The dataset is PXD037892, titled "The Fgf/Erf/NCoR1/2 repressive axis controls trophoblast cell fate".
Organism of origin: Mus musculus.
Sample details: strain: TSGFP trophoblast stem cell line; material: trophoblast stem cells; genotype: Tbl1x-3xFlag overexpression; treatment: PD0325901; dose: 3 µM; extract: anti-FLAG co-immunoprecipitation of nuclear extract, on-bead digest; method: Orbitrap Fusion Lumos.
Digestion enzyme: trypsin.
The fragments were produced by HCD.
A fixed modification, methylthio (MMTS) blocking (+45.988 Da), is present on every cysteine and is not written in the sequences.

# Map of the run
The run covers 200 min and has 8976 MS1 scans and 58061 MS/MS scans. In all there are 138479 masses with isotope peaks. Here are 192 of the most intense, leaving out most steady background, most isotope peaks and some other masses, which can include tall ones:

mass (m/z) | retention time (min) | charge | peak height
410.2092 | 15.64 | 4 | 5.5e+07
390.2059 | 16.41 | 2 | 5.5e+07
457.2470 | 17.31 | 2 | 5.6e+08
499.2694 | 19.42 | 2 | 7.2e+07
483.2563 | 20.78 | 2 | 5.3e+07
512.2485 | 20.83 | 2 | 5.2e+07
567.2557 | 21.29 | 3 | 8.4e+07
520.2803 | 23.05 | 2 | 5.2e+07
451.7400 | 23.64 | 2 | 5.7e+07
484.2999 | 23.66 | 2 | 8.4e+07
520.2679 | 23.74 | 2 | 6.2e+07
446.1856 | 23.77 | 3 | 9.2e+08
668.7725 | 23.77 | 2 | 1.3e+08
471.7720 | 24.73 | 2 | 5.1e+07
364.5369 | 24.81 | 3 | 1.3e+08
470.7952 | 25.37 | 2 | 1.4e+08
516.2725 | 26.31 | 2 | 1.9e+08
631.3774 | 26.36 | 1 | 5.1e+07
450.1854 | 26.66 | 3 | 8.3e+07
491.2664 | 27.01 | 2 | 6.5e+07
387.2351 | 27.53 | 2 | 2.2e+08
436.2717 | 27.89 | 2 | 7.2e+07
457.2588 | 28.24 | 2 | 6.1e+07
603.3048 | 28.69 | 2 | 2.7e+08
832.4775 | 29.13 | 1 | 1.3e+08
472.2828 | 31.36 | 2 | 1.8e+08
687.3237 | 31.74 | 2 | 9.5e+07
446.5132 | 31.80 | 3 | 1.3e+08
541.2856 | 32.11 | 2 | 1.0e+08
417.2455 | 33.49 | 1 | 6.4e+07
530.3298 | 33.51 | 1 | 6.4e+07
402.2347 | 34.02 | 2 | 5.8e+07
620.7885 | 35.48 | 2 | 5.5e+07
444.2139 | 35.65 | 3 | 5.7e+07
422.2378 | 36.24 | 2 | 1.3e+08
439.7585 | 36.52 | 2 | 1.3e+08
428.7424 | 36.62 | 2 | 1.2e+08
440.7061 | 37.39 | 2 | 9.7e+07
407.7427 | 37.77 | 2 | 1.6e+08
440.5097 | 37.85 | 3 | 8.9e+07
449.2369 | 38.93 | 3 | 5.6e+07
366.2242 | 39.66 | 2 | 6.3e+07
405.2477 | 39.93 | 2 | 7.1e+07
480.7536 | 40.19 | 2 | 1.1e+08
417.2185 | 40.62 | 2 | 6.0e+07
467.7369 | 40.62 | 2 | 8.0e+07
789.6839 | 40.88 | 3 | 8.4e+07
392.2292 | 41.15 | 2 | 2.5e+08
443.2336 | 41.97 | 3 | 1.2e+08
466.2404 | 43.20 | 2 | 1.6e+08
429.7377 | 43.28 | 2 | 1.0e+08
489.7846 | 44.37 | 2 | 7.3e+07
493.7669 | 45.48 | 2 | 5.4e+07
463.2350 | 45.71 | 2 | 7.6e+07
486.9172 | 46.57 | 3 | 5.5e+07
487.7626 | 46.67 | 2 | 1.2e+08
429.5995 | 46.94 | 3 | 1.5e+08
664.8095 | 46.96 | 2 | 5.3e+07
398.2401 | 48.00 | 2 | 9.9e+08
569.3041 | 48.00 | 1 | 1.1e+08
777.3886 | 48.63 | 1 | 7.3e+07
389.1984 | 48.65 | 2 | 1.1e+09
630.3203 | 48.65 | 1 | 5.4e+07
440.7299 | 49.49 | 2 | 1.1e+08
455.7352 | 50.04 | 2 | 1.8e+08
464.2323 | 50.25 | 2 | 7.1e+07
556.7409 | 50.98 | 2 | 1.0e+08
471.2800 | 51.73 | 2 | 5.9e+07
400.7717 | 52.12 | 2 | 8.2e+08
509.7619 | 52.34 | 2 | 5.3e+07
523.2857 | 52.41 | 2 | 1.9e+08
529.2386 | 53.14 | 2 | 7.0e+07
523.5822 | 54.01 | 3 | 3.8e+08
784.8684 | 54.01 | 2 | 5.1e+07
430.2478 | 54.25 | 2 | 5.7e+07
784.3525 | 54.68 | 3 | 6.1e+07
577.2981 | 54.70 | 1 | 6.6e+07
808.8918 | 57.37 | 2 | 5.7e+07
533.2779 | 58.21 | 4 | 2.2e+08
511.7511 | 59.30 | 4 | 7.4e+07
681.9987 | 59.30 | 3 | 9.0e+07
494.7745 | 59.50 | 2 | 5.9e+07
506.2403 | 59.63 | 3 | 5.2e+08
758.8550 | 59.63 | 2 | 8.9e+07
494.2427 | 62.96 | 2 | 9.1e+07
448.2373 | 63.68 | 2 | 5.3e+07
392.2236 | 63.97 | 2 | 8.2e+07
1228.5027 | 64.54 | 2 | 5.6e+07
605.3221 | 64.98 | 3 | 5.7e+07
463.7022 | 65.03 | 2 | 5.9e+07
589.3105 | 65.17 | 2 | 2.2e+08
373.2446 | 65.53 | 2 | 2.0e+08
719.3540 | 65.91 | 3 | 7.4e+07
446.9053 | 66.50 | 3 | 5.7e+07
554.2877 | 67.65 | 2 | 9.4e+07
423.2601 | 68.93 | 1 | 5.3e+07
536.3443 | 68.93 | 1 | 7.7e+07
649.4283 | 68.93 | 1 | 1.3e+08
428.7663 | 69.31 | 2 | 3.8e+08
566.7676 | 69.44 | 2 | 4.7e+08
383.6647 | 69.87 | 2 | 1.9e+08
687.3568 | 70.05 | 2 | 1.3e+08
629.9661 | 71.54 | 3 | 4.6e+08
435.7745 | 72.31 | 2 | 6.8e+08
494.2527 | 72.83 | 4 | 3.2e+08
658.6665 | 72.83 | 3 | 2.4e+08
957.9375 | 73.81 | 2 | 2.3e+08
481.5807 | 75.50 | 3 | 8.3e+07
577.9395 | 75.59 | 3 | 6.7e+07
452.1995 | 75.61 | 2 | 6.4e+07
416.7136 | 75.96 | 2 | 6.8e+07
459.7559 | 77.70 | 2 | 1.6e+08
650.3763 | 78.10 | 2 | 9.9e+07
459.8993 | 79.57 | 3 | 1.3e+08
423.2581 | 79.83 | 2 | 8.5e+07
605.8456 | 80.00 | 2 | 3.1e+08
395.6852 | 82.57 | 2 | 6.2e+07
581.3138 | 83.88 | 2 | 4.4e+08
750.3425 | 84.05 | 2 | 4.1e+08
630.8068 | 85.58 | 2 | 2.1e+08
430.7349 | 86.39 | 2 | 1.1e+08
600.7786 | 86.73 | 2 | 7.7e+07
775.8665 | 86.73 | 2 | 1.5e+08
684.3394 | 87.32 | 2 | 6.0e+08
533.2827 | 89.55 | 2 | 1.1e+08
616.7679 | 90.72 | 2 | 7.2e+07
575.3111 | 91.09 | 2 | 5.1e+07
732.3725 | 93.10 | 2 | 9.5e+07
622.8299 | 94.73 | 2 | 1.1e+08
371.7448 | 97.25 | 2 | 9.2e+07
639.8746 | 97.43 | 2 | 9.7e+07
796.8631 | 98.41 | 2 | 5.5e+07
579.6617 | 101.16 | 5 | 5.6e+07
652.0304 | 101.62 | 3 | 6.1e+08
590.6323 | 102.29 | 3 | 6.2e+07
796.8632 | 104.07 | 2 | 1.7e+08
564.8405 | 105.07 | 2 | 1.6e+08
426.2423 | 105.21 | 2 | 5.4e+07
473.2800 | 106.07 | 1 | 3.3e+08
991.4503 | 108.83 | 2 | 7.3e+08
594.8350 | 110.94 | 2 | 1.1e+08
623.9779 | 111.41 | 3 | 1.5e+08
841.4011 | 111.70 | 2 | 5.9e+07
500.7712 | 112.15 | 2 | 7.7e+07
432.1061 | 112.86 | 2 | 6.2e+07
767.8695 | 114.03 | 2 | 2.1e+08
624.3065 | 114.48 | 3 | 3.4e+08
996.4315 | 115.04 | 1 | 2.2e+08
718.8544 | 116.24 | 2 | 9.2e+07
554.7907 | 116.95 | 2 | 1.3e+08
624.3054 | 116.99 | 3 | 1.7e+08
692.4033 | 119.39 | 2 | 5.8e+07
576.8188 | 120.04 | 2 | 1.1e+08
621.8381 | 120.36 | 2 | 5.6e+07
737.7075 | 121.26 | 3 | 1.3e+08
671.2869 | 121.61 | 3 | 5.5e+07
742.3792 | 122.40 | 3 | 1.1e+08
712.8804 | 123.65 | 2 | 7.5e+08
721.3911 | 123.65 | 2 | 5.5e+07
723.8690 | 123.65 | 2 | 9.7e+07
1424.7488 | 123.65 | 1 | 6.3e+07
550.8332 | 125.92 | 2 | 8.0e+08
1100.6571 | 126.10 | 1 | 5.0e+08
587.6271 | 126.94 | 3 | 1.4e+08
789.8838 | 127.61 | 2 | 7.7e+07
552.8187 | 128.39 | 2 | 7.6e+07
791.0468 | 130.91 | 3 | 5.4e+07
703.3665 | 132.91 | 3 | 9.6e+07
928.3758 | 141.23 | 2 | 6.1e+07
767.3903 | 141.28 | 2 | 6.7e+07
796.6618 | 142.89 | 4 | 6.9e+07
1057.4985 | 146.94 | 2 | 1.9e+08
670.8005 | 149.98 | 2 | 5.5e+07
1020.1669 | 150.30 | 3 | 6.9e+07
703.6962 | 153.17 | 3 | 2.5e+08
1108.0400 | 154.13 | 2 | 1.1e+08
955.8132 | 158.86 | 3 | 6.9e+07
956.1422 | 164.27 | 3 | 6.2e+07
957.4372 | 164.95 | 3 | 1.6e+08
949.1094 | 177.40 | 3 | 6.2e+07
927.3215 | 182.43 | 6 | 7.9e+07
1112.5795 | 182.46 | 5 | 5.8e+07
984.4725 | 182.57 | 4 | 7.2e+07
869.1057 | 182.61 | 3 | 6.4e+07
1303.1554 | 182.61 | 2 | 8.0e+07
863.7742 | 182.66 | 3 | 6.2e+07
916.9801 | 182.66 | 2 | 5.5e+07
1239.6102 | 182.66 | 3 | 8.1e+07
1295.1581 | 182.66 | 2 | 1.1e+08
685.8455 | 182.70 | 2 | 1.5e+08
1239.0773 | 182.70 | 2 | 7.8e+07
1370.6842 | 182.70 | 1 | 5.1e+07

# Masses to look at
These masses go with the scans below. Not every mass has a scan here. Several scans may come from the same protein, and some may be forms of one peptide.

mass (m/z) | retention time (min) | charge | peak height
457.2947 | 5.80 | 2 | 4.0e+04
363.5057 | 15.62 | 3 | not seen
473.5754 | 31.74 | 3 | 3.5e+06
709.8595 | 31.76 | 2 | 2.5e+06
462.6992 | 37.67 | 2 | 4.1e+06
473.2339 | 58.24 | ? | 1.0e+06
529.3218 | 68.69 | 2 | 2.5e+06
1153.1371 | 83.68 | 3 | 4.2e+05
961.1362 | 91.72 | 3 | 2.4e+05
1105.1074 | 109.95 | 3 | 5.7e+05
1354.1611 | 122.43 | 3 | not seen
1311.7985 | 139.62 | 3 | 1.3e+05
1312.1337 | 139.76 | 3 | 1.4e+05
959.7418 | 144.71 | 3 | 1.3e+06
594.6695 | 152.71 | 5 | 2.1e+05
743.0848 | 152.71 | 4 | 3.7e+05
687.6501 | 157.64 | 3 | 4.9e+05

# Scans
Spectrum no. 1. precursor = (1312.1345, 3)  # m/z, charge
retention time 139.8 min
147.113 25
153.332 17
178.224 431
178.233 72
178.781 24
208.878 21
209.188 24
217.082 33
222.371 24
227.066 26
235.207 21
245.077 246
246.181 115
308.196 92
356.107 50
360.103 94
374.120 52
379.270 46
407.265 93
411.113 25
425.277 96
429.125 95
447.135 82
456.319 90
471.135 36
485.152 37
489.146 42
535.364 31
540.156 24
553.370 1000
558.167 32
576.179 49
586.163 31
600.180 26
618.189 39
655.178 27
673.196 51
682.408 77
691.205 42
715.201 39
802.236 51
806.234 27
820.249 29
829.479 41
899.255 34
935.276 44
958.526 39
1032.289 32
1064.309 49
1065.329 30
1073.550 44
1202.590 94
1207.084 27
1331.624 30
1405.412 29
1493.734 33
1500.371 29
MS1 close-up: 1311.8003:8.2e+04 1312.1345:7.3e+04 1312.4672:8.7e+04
Peaks accounted for:
147.113  y1
217.082  a2
227.066  b2-H2O
245.077  b2
246.181  y2
308.196  int(PPI)
356.107  int(EDE-H2O)
360.103  int(DED)
374.120  int(EDE)
407.265  int(PPIV)
429.125  b4-H2O
447.135  b4
456.319  y4
489.146  int(DEDE)
553.370  y5
558.167  b5-H2O
576.179  b5
673.196  b6-H2O
682.408  y6
691.205  b6
802.236  b7-H2O
820.249  b7
829.479  y7
935.276  b8
958.526  y8
1064.309  b9
1073.550  y9
1202.590  y10
1331.624  y11
Possible sequences:
* EDSDEDEDEEDEDDSDEDEDDEEEDEFEPPIVK with an M+2 precursor	0.99

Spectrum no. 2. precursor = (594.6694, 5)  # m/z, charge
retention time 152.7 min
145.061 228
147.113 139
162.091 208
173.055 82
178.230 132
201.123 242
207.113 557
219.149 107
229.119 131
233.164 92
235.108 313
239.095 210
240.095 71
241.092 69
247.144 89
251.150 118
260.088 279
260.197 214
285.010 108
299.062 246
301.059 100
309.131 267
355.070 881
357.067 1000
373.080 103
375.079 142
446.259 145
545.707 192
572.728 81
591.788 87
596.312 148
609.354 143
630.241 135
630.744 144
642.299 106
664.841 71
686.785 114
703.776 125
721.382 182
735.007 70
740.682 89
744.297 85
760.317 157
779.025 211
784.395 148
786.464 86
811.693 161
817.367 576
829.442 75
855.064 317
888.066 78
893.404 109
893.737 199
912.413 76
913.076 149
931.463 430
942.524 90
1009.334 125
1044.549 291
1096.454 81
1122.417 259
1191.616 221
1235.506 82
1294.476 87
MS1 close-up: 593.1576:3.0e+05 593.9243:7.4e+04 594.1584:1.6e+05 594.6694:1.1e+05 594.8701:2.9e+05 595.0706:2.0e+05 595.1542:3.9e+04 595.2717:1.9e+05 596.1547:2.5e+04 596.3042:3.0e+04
Peaks accounted for:
147.113  y1
207.113  a2
235.108  b2
260.088  int(SGD)
260.197  y2
309.131  int(NHG)
446.259  y4
596.312  y10^2
664.841  y11^2
721.382  y12^2
740.682  y18^3
779.025  y19^3
784.395  y7
817.367  y20^3
855.064  y21^3
893.404  y22^3
893.737  y22^3+i
912.413  y23^3
931.463  y8
1044.549  y9
1191.616  y10
Possible sequences:
* FSGDLDDQTCREDLHFLFSNHGEIK	0.99

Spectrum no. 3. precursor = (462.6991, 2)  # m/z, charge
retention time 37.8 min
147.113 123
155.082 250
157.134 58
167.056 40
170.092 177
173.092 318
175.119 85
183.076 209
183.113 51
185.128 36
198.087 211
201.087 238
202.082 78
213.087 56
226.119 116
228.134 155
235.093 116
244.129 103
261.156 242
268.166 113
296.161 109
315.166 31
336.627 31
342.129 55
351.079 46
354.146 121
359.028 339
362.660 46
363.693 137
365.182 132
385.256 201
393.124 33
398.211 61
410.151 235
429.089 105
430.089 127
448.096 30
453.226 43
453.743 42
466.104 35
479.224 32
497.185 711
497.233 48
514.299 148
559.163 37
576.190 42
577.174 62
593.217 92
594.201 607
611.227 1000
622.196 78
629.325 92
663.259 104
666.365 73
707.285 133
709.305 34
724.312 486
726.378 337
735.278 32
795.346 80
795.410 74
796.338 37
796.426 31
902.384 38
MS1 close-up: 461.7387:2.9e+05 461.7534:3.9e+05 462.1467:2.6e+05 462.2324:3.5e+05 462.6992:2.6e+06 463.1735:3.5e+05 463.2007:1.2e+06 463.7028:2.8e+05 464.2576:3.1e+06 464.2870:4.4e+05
Peaks accounted for:
147.113  y1
157.134  int(AL-CO)
173.092  a2
183.076  b2-H2O
185.128  int(AL)
201.087  b2
202.082  int(NS)
228.134  int(LN)
244.129  y2-NH3
261.156  y2
296.161  b3-H2O
315.166  int(LNS)
351.079  int(NSC)
354.146  y6-NH3^2
362.660  y6^2
393.124  y3-NH3
410.151  y3
497.185  y4
497.233  b5-H2O
593.217  y5-H2O
594.201  y5-NH3
611.227  y5
707.285  y6-NH3
724.312  y6
795.346  y7
Possible sequences:
* EALNSCNK	0.99

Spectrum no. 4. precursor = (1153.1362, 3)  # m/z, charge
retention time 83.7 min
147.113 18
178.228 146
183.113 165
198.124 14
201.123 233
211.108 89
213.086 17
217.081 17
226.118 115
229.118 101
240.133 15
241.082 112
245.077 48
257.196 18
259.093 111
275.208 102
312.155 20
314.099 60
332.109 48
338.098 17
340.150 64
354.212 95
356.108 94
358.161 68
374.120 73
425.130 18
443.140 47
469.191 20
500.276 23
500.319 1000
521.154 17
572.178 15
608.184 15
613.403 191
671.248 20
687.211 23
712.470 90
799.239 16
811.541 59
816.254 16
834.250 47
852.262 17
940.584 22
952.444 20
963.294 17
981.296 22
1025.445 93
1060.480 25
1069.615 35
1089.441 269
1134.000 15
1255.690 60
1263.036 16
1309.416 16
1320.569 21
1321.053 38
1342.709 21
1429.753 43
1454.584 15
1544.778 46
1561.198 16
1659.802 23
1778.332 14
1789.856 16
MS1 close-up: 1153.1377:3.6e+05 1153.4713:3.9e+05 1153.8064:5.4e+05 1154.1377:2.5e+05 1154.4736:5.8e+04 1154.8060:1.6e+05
Peaks accounted for:
147.113  y1
198.124  int(PQ-CO)
201.123  a2
211.108  b2-H2O
217.081  int(SE)
226.118  int(PQ)
229.118  b2
241.082  int(EE-H2O)
245.077  int(ED)
257.196  y2-H2O
259.093  int(EE)
275.208  y2
314.099  int(EDS-H2O)
332.109  int(EDS)
340.150  b3-H2O
354.212  int(PQK)
356.108  int(EED-H2O)
358.161  b3
374.120  int(EED)
469.191  b4-H2O
500.319  y4
521.154  int(DEEM[+15.9949])
613.403  y5
671.248  b6-H2O
712.470  y6
811.541  y7
940.584  y8
952.444  y17^2
1060.480  y19^2
1134.000  y20^2
1255.690  y11
1263.036  y22^2
1342.709  y12
1429.753  y13
1544.778  y14
1659.802  y15
Possible sequences:
* EVEEDSEDEEM[+15.9949]SEDEDDSSGEEEVVIPQKK	0.99

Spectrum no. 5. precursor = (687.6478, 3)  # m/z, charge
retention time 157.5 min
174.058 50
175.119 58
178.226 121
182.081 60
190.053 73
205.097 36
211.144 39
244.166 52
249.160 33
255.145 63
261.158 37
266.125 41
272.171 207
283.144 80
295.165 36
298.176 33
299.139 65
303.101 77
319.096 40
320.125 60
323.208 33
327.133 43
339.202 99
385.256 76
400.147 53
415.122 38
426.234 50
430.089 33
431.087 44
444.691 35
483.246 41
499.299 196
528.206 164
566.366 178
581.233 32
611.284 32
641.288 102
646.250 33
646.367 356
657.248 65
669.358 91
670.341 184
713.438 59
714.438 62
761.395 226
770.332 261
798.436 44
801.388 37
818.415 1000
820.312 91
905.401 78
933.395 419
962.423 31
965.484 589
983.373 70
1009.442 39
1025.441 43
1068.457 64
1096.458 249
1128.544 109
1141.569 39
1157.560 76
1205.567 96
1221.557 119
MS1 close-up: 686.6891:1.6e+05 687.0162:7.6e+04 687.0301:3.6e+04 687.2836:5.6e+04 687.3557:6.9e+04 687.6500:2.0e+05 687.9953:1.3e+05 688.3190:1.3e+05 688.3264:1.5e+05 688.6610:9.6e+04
Peaks accounted for:
175.119  y1
205.097  int(FG)
211.144  int(LP)
255.145  y2-NH3
266.125  int(HQ)
272.171  y2
299.139  int(YY-CO)
320.125  int(FGD)
327.133  int(YY)
385.256  y3
400.147  b3
415.122  int(CHQ)
483.246  y8^2
499.299  y4
528.206  b4
641.288  b5
646.367  y5
761.395  y6
770.332  b6
801.388  y7-NH3
818.415  y7
905.401  a7
933.395  b7
965.484  y8
1068.457  a8
1096.458  b8
1128.544  y9
Possible sequences:
* ICHQIEYYFGDFNLPR	0.99

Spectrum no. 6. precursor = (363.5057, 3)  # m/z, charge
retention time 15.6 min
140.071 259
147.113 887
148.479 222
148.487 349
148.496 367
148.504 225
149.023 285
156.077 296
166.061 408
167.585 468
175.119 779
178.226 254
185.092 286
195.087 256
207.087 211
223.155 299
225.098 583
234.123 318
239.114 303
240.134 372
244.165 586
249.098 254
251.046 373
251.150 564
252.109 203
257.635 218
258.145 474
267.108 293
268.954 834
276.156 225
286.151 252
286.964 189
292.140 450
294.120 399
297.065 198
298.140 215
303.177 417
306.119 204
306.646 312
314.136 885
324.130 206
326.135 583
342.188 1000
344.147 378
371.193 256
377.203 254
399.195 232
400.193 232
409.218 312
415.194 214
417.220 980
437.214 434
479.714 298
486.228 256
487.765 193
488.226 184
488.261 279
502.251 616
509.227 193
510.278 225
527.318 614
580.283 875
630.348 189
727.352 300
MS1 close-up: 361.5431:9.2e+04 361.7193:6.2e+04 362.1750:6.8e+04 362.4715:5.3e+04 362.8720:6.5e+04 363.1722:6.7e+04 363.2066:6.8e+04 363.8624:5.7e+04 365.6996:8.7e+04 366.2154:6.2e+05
Peaks accounted for:
175.119  y1
207.087  b2-H2O
225.098  b2
286.151  y2-NH3
303.177  y2
344.147  b3-H2O
400.193  y3-NH3
417.220  y3
509.227  b4
580.283  y4
727.352  y5
Possible sequences:
* HSHFYNQR	0.99

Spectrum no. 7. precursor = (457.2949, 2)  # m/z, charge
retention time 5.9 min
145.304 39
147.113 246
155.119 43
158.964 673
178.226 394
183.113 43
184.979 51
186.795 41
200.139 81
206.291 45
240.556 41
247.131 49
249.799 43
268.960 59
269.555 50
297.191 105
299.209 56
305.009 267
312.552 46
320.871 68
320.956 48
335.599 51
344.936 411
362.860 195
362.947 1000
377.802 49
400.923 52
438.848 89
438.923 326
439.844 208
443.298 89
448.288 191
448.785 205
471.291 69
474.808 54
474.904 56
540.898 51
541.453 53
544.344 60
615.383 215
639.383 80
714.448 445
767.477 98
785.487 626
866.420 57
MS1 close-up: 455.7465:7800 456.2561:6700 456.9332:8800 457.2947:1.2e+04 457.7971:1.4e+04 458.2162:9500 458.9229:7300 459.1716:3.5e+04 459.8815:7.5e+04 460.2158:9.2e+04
Peaks accounted for:
147.113  y1
183.113  b2-NH3
200.139  b2
297.191  int(PAK)
299.209  b3
443.298  y4
448.288  prec-H2O^2
448.785  prec-NH3^2
471.291  b5
544.344  y5
615.383  y6
639.383  b7
714.448  y7
767.477  b8
785.487  y8
Possible sequences:
* KAVATPAKK	0.99

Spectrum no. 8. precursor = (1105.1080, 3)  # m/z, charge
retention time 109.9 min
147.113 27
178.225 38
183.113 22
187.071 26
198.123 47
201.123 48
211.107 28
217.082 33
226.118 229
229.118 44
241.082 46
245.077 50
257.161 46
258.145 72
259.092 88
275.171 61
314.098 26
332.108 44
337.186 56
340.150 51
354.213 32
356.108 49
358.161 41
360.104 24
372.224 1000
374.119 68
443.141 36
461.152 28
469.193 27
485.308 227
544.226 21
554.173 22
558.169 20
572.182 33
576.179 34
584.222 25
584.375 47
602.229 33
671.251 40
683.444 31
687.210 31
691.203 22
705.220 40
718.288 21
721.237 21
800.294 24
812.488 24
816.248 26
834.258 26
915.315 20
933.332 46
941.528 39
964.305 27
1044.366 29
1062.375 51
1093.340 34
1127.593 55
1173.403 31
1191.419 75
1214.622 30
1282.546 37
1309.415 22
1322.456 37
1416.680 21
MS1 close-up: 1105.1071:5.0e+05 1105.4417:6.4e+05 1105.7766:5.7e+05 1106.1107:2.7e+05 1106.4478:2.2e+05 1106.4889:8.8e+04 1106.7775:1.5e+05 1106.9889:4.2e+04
Compared with scan 4, this peptide measures about 144.08 Da lighter. Shared peaks include scan 4's b2, b3 and y1.
Peaks accounted for:
147.113  y1
187.071  int(GE)
198.123  int(PQ-CO)
201.123  a2
211.107  b2-H2O
217.082  int(SE)
226.118  int(PQ)
229.118  b2
241.082  int(EE-H2O)
245.077  int(ED)
257.161  y2-H2O
258.145  y2-NH3
259.092  int(EE)
275.171  y2
314.098  int(EDS-H2O)
332.108  int(EDS)
340.150  b3-H2O
354.213  y3-H2O
356.108  int(EED-H2O)
358.161  b3
360.104  int(DED)
372.224  y3
374.119  int(EED)
461.152  int(EEDS)
469.193  b4-H2O
485.308  y4
584.222  b5-H2O
584.375  y5
602.229  b5
671.251  b6-H2O
683.444  y6
800.294  b7-H2O
812.488  y7
915.315  b8-H2O
933.332  b8
941.528  y8
1044.366  b9-H2O
1062.375  b9
1127.593  y10
1173.403  b10-H2O
1191.419  b10
1214.622  y11
1322.456  b11
1416.680  y13
Possible sequences:
* EVEEDSEDEEMSEDEDDSSGEEEVVIPQK	0.99

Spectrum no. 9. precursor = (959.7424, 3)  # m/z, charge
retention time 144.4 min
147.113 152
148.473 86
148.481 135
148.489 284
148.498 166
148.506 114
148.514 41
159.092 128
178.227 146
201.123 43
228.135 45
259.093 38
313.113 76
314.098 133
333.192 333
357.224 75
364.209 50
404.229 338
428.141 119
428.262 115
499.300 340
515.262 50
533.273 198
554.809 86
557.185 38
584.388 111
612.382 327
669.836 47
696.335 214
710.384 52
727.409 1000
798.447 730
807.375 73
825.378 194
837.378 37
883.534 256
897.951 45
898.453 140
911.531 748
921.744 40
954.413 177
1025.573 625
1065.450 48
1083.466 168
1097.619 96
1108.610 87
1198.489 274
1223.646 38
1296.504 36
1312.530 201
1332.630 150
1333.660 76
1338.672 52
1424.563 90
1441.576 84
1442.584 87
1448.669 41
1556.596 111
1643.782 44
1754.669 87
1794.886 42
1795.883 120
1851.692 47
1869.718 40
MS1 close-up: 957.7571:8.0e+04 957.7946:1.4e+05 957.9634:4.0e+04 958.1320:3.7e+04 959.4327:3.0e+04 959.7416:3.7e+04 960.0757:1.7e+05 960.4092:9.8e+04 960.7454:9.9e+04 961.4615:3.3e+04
Peaks accounted for: no ion series assigned
Possible sequences: unidentified

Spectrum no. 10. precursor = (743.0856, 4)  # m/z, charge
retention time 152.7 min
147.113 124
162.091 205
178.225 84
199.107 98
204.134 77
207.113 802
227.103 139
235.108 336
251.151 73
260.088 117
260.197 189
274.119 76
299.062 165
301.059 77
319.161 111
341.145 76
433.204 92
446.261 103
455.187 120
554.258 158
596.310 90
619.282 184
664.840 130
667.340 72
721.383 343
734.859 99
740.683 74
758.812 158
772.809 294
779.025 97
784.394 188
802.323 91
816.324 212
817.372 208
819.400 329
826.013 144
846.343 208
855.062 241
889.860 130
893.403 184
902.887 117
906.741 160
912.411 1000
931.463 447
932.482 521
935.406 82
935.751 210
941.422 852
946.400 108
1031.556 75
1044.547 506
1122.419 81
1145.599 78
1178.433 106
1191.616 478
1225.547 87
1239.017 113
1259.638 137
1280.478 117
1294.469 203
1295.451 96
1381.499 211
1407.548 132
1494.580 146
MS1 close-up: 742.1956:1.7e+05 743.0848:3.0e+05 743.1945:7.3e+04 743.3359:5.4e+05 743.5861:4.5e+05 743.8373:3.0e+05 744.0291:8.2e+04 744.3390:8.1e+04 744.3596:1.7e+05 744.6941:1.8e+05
Same neutral mass as scan 2, in a different charge state and at about the same time. Shared peaks include that scan's y11^2, y12^2, y18^3, y19^3, y20^3, y21^3, y22^3 and y23^3.
Peaks accounted for:
147.113  y1
207.113  a2
235.108  b2
251.151  int(LH)
260.088  int(SGD)
260.197  y2
274.119  b3-H2O
446.261  y4
596.310  y10^2
664.840  y11^2
721.383  y12^2
740.683  y18^3
779.025  y19^3
784.394  y7
817.372  y20^3
855.062  y21^3
889.860  b15^2
893.403  y22^3
912.411  y23^3
931.463  y8
941.422  y24^3
1044.547  y9
1191.616  y10
1225.547  y20^2
Possible sequences:
* FSGDLDDQTCREDLHFLFSNHGEIK	0.99

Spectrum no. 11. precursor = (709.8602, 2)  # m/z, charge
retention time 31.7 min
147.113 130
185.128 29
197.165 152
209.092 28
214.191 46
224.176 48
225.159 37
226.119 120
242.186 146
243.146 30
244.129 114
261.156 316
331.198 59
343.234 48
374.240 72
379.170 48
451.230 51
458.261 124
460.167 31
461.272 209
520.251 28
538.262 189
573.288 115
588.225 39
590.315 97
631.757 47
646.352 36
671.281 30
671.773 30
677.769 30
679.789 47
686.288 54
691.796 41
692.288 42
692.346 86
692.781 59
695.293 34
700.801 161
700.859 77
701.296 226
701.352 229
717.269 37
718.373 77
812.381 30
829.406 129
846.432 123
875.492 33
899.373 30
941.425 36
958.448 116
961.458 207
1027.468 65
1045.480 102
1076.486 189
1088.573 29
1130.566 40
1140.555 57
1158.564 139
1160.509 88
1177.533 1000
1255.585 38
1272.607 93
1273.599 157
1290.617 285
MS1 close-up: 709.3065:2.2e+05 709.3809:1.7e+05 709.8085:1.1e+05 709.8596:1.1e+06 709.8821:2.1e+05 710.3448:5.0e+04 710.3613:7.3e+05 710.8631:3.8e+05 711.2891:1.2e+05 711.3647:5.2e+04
Peaks accounted for:
147.113  y1
214.191  a2
224.176  b2-H2O
225.159  b2-NH3
242.186  b2
243.146  y2-H2O
244.129  y2-NH3
261.156  y2
343.234  b3
374.240  y3
458.261  b4
460.167  int(TDDQ)
461.272  y4
573.288  b5
590.315  y5
700.859  prec-H2O^2
701.352  b6
718.373  y6
812.381  b7-NH3
829.406  b7
846.432  y7
941.425  b8-NH3
958.448  b8
961.458  y8
1027.468  b9-H2O
1045.480  b9
1076.486  y9
1130.566  a10
1140.555  b10-H2O
1158.564  b10
1160.509  y10-NH3
1177.533  y10
1255.585  b11-NH3
1272.607  b11
1273.599  y11-NH3
1290.617  y11
Possible sequences:
* KITDDQQESLNK	0.99

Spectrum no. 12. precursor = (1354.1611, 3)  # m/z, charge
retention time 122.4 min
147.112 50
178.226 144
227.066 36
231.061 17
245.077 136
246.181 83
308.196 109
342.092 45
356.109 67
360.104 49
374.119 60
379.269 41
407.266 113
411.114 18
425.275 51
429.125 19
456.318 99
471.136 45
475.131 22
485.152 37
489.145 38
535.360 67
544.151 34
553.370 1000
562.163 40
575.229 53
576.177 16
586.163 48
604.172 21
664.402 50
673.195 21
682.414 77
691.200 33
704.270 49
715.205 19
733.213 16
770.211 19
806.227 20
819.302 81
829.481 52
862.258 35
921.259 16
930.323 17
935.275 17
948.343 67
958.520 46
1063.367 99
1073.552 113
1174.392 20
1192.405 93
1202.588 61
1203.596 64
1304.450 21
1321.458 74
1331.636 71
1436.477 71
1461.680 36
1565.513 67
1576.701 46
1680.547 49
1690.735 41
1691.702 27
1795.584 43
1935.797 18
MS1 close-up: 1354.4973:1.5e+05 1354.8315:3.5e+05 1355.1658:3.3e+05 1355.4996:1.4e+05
Peaks accounted for:
147.112  y1
227.066  int(ED-H2O)
231.061  int(DD)
245.077  int(ED)
246.181  y2
308.196  int(PPI)
342.092  int(DED-H2O)
356.109  int(EDE-H2O)
360.104  int(DED)
374.119  int(EDE)
407.266  int(PPIV)
456.318  y4
475.131  int(DEDD)
489.145  int(DEDE)
553.370  y5
575.229  b5
664.402  y6-H2O
682.414  y6
704.270  b6
819.302  b7
829.481  y7
930.323  b8-H2O
948.343  b8
958.520  y8
1063.367  b9
1073.552  y9
1174.392  b10-H2O
1192.405  b10
1202.588  y10
1203.596  y10+i
1321.458  b11
1331.636  y11
1436.477  b12
1565.513  b13
1680.547  b14
1690.735  y14
1795.584  b15
Possible sequences:
* KEDSDEDEDEEDEDDSDEDEDDEEEDEFEPPIVK	0.99

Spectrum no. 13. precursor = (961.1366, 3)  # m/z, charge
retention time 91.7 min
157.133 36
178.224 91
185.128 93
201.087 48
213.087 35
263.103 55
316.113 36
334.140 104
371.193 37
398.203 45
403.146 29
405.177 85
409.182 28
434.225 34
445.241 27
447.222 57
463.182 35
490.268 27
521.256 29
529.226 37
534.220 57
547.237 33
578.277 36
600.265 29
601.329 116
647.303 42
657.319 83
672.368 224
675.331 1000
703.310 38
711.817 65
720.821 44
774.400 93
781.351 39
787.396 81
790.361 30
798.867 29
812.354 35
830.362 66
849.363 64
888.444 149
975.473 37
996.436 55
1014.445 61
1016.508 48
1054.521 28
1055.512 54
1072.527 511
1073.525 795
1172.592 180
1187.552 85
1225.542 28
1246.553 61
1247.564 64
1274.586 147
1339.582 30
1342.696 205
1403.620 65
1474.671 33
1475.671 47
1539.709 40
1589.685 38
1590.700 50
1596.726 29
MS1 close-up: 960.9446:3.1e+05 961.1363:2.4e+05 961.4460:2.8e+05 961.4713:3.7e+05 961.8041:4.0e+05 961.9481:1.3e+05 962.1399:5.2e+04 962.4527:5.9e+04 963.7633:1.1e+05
Peaks accounted for:
201.087  int(AE)
213.087  b2-H2O
601.329  y5
672.368  y6
711.817  b13-H2O^2
720.821  b13^2
787.396  y7
790.361  b15-NH3^2
798.867  b15^2
812.354  b7-H2O
830.362  b7
888.444  y8
996.436  b9-H2O
1014.445  b9
1016.508  y9
1055.512  y10-H2O
1073.525  y10
1172.592  y11
1225.542  b11
1339.582  b12
1342.696  y13
1539.709  b14
1596.726  b15
Possible sequences:
* ETAEQDRPSPNNTVGLVGQTDAPEVTR	0.99
Probably co-isolated: IAFDAESDPSNVPGSGTEK/2 at m/z 960.95, with b2 185.128, y4 434.225, b4 447.222, y5 521.256, y6 578.277, b6 647.303, y7 675.331, y8 774.400, b8 849.363, y10 975.473, y11 1072.527, y12 1187.552, b12 1246.553, y13 1274.586, y14 1403.620, y15 1474.671, y16 1589.685

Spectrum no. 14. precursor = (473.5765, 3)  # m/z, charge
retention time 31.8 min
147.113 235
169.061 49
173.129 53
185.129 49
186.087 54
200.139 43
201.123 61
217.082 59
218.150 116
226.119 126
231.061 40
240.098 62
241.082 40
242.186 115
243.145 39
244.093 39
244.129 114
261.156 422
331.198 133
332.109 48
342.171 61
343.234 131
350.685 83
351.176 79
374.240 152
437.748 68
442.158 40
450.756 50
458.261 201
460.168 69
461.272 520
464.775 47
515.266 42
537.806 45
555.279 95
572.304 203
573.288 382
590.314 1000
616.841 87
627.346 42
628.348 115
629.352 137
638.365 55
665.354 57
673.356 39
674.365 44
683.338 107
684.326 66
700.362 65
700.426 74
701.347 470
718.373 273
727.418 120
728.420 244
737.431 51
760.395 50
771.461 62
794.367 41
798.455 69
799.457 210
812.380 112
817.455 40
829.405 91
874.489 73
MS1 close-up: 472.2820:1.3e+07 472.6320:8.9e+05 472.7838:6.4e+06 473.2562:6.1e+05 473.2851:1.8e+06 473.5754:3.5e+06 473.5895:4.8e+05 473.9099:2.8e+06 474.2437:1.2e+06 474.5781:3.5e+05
Same neutral mass as scan 11, at another charge and at about the same time. The peaks in common include that scan's b6, b7, y1, y2, y3, y4, y5 and y6.
Peaks accounted for:
147.113  y1
173.129  int(SL-CO)
201.123  int(SL)
217.082  int(TD)
231.061  int(DD)
242.186  b2
243.145  y2-H2O
244.093  int(DQ)
244.129  y2-NH3
261.156  y2
332.109  int(TDD)
342.171  b6-H2O^2
343.234  b3
350.685  y6-H2O^2
351.176  b6^2
374.240  y3
458.261  b4
460.168  int(TDDQ)
461.272  y4
555.279  b5-H2O
572.304  y5-H2O
573.288  b5
590.314  y5
673.356  a6
683.338  b6-H2O
684.326  b6-NH3
700.362  y6-H2O
701.347  b6
718.373  y6
812.380  b7-NH3
829.405  b7
Possible sequences:
* KITDDQQESLNK	0.99

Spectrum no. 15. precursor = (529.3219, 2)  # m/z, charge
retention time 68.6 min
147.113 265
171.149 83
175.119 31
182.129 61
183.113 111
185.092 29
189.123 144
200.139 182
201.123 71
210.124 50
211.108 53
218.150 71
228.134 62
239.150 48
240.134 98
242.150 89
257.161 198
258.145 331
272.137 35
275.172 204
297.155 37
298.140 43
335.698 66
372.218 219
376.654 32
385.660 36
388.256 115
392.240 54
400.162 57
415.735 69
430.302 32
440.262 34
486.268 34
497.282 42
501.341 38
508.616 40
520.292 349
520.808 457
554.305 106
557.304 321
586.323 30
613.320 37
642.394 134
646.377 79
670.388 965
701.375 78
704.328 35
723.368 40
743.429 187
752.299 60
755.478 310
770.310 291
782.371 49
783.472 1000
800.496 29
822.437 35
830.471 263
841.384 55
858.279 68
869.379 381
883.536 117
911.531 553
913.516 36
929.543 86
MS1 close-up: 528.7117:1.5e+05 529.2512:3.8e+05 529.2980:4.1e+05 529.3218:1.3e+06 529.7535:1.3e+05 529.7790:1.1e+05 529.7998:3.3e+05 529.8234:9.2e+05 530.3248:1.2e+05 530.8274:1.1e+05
Peaks accounted for:
147.113  y1
242.150  int(LQ)
257.161  y2-H2O
258.145  y2-NH3
272.137  b2
275.172  y2
335.698  b6^2
388.256  y3
392.240  b7^2
486.268  b4
501.341  y4
520.808  prec-NH3^2
557.304  b5
642.394  a6
670.388  b6
755.478  a7
783.472  b7
883.536  a8
911.531  b8
Possible sequences:
* RDTLALLQK	0.99

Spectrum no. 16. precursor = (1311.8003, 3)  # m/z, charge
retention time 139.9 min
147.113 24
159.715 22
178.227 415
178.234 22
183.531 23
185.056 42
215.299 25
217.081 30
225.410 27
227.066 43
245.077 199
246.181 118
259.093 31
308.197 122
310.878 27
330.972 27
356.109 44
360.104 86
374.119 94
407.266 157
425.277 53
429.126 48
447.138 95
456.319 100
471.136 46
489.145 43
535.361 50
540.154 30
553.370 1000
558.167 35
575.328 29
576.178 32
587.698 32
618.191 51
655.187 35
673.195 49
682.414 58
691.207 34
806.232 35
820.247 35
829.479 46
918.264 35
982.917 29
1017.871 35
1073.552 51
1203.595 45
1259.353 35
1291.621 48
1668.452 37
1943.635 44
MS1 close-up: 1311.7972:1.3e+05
Peaks accounted for:
147.113  y1
217.081  a2
227.066  b2-H2O
245.077  b2
246.181  y2
259.093  int(EE)
308.197  int(PPI)
356.109  int(EDE-H2O)
360.104  int(DED)
374.119  int(EDE)
407.266  int(PPIV)
429.126  b4-H2O
447.138  b4
456.319  y4
489.145  int(DEDE)
553.370  y5
558.167  b5-H2O
576.178  b5
673.195  b6-H2O
682.414  y6
691.207  b6
820.247  b7
829.479  y7
1073.552  y9
Possible sequences:
* EDSDEDEDEEDEDDSDEDEDDEEEDEFEPPIVK with an M+1 precursor	0.90

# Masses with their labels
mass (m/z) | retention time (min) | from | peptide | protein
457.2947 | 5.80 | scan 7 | KAVATPAKK | Ncl
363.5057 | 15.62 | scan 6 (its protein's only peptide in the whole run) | HSHFYNQR | Ccdc112 (rests on one peptide)
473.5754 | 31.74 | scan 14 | KITDDQQESLNK | Ssb
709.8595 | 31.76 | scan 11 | KITDDQQESLNK | Ssb
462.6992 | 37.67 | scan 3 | EALNSCNK | Ncl
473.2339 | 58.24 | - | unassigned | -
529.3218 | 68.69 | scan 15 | RDTLALLQK | Ccdc86
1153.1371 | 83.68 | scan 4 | EVEEDSEDEEM[+15.9949]SEDEDDSSGEEEVVIPQKK | Ncl
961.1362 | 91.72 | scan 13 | ETAEQDRPSPNNTVGLVGQTDAPEVTR | Ints2
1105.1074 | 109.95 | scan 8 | EVEEDSEDEEMSEDEDDSSGEEEVVIPQK | Ncl
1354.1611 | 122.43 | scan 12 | KEDSDEDEDEEDEDDSDEDEDDEEEDEFEPPIVK | Ncl
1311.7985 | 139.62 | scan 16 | EDSDEDEDEEDEDDSDEDEDDEEEDEFEPPIVK with an M+1 precursor | Ncl
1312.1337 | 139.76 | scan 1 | EDSDEDEDEEDEDDSDEDEDDEEEDEFEPPIVK with an M+2 precursor | Ncl
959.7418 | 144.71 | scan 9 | unassigned | -
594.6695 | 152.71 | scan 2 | FSGDLDDQTCREDLHFLFSNHGEIK | Ssb
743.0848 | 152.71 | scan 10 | FSGDLDDQTCREDLHFLFSNHGEIK | Ssb
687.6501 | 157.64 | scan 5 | ICHQIEYYFGDFNLPR | Ssb

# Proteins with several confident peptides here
- Scans 1, 3, 4, 7, 8, 12 and 16: 6 peptides of Nucleolin (Ncl, P09405). These scans cover residues 23-52, 88-96, 142-175 and 539-546 of its 707 residues.
- Scans 2, 5, 10, 11 and 14: 3 peptides of Lupus La protein homolog (Ssb, P32067). These scans cover residues 17-32, 235-259 and 316-327 of its 415 residues.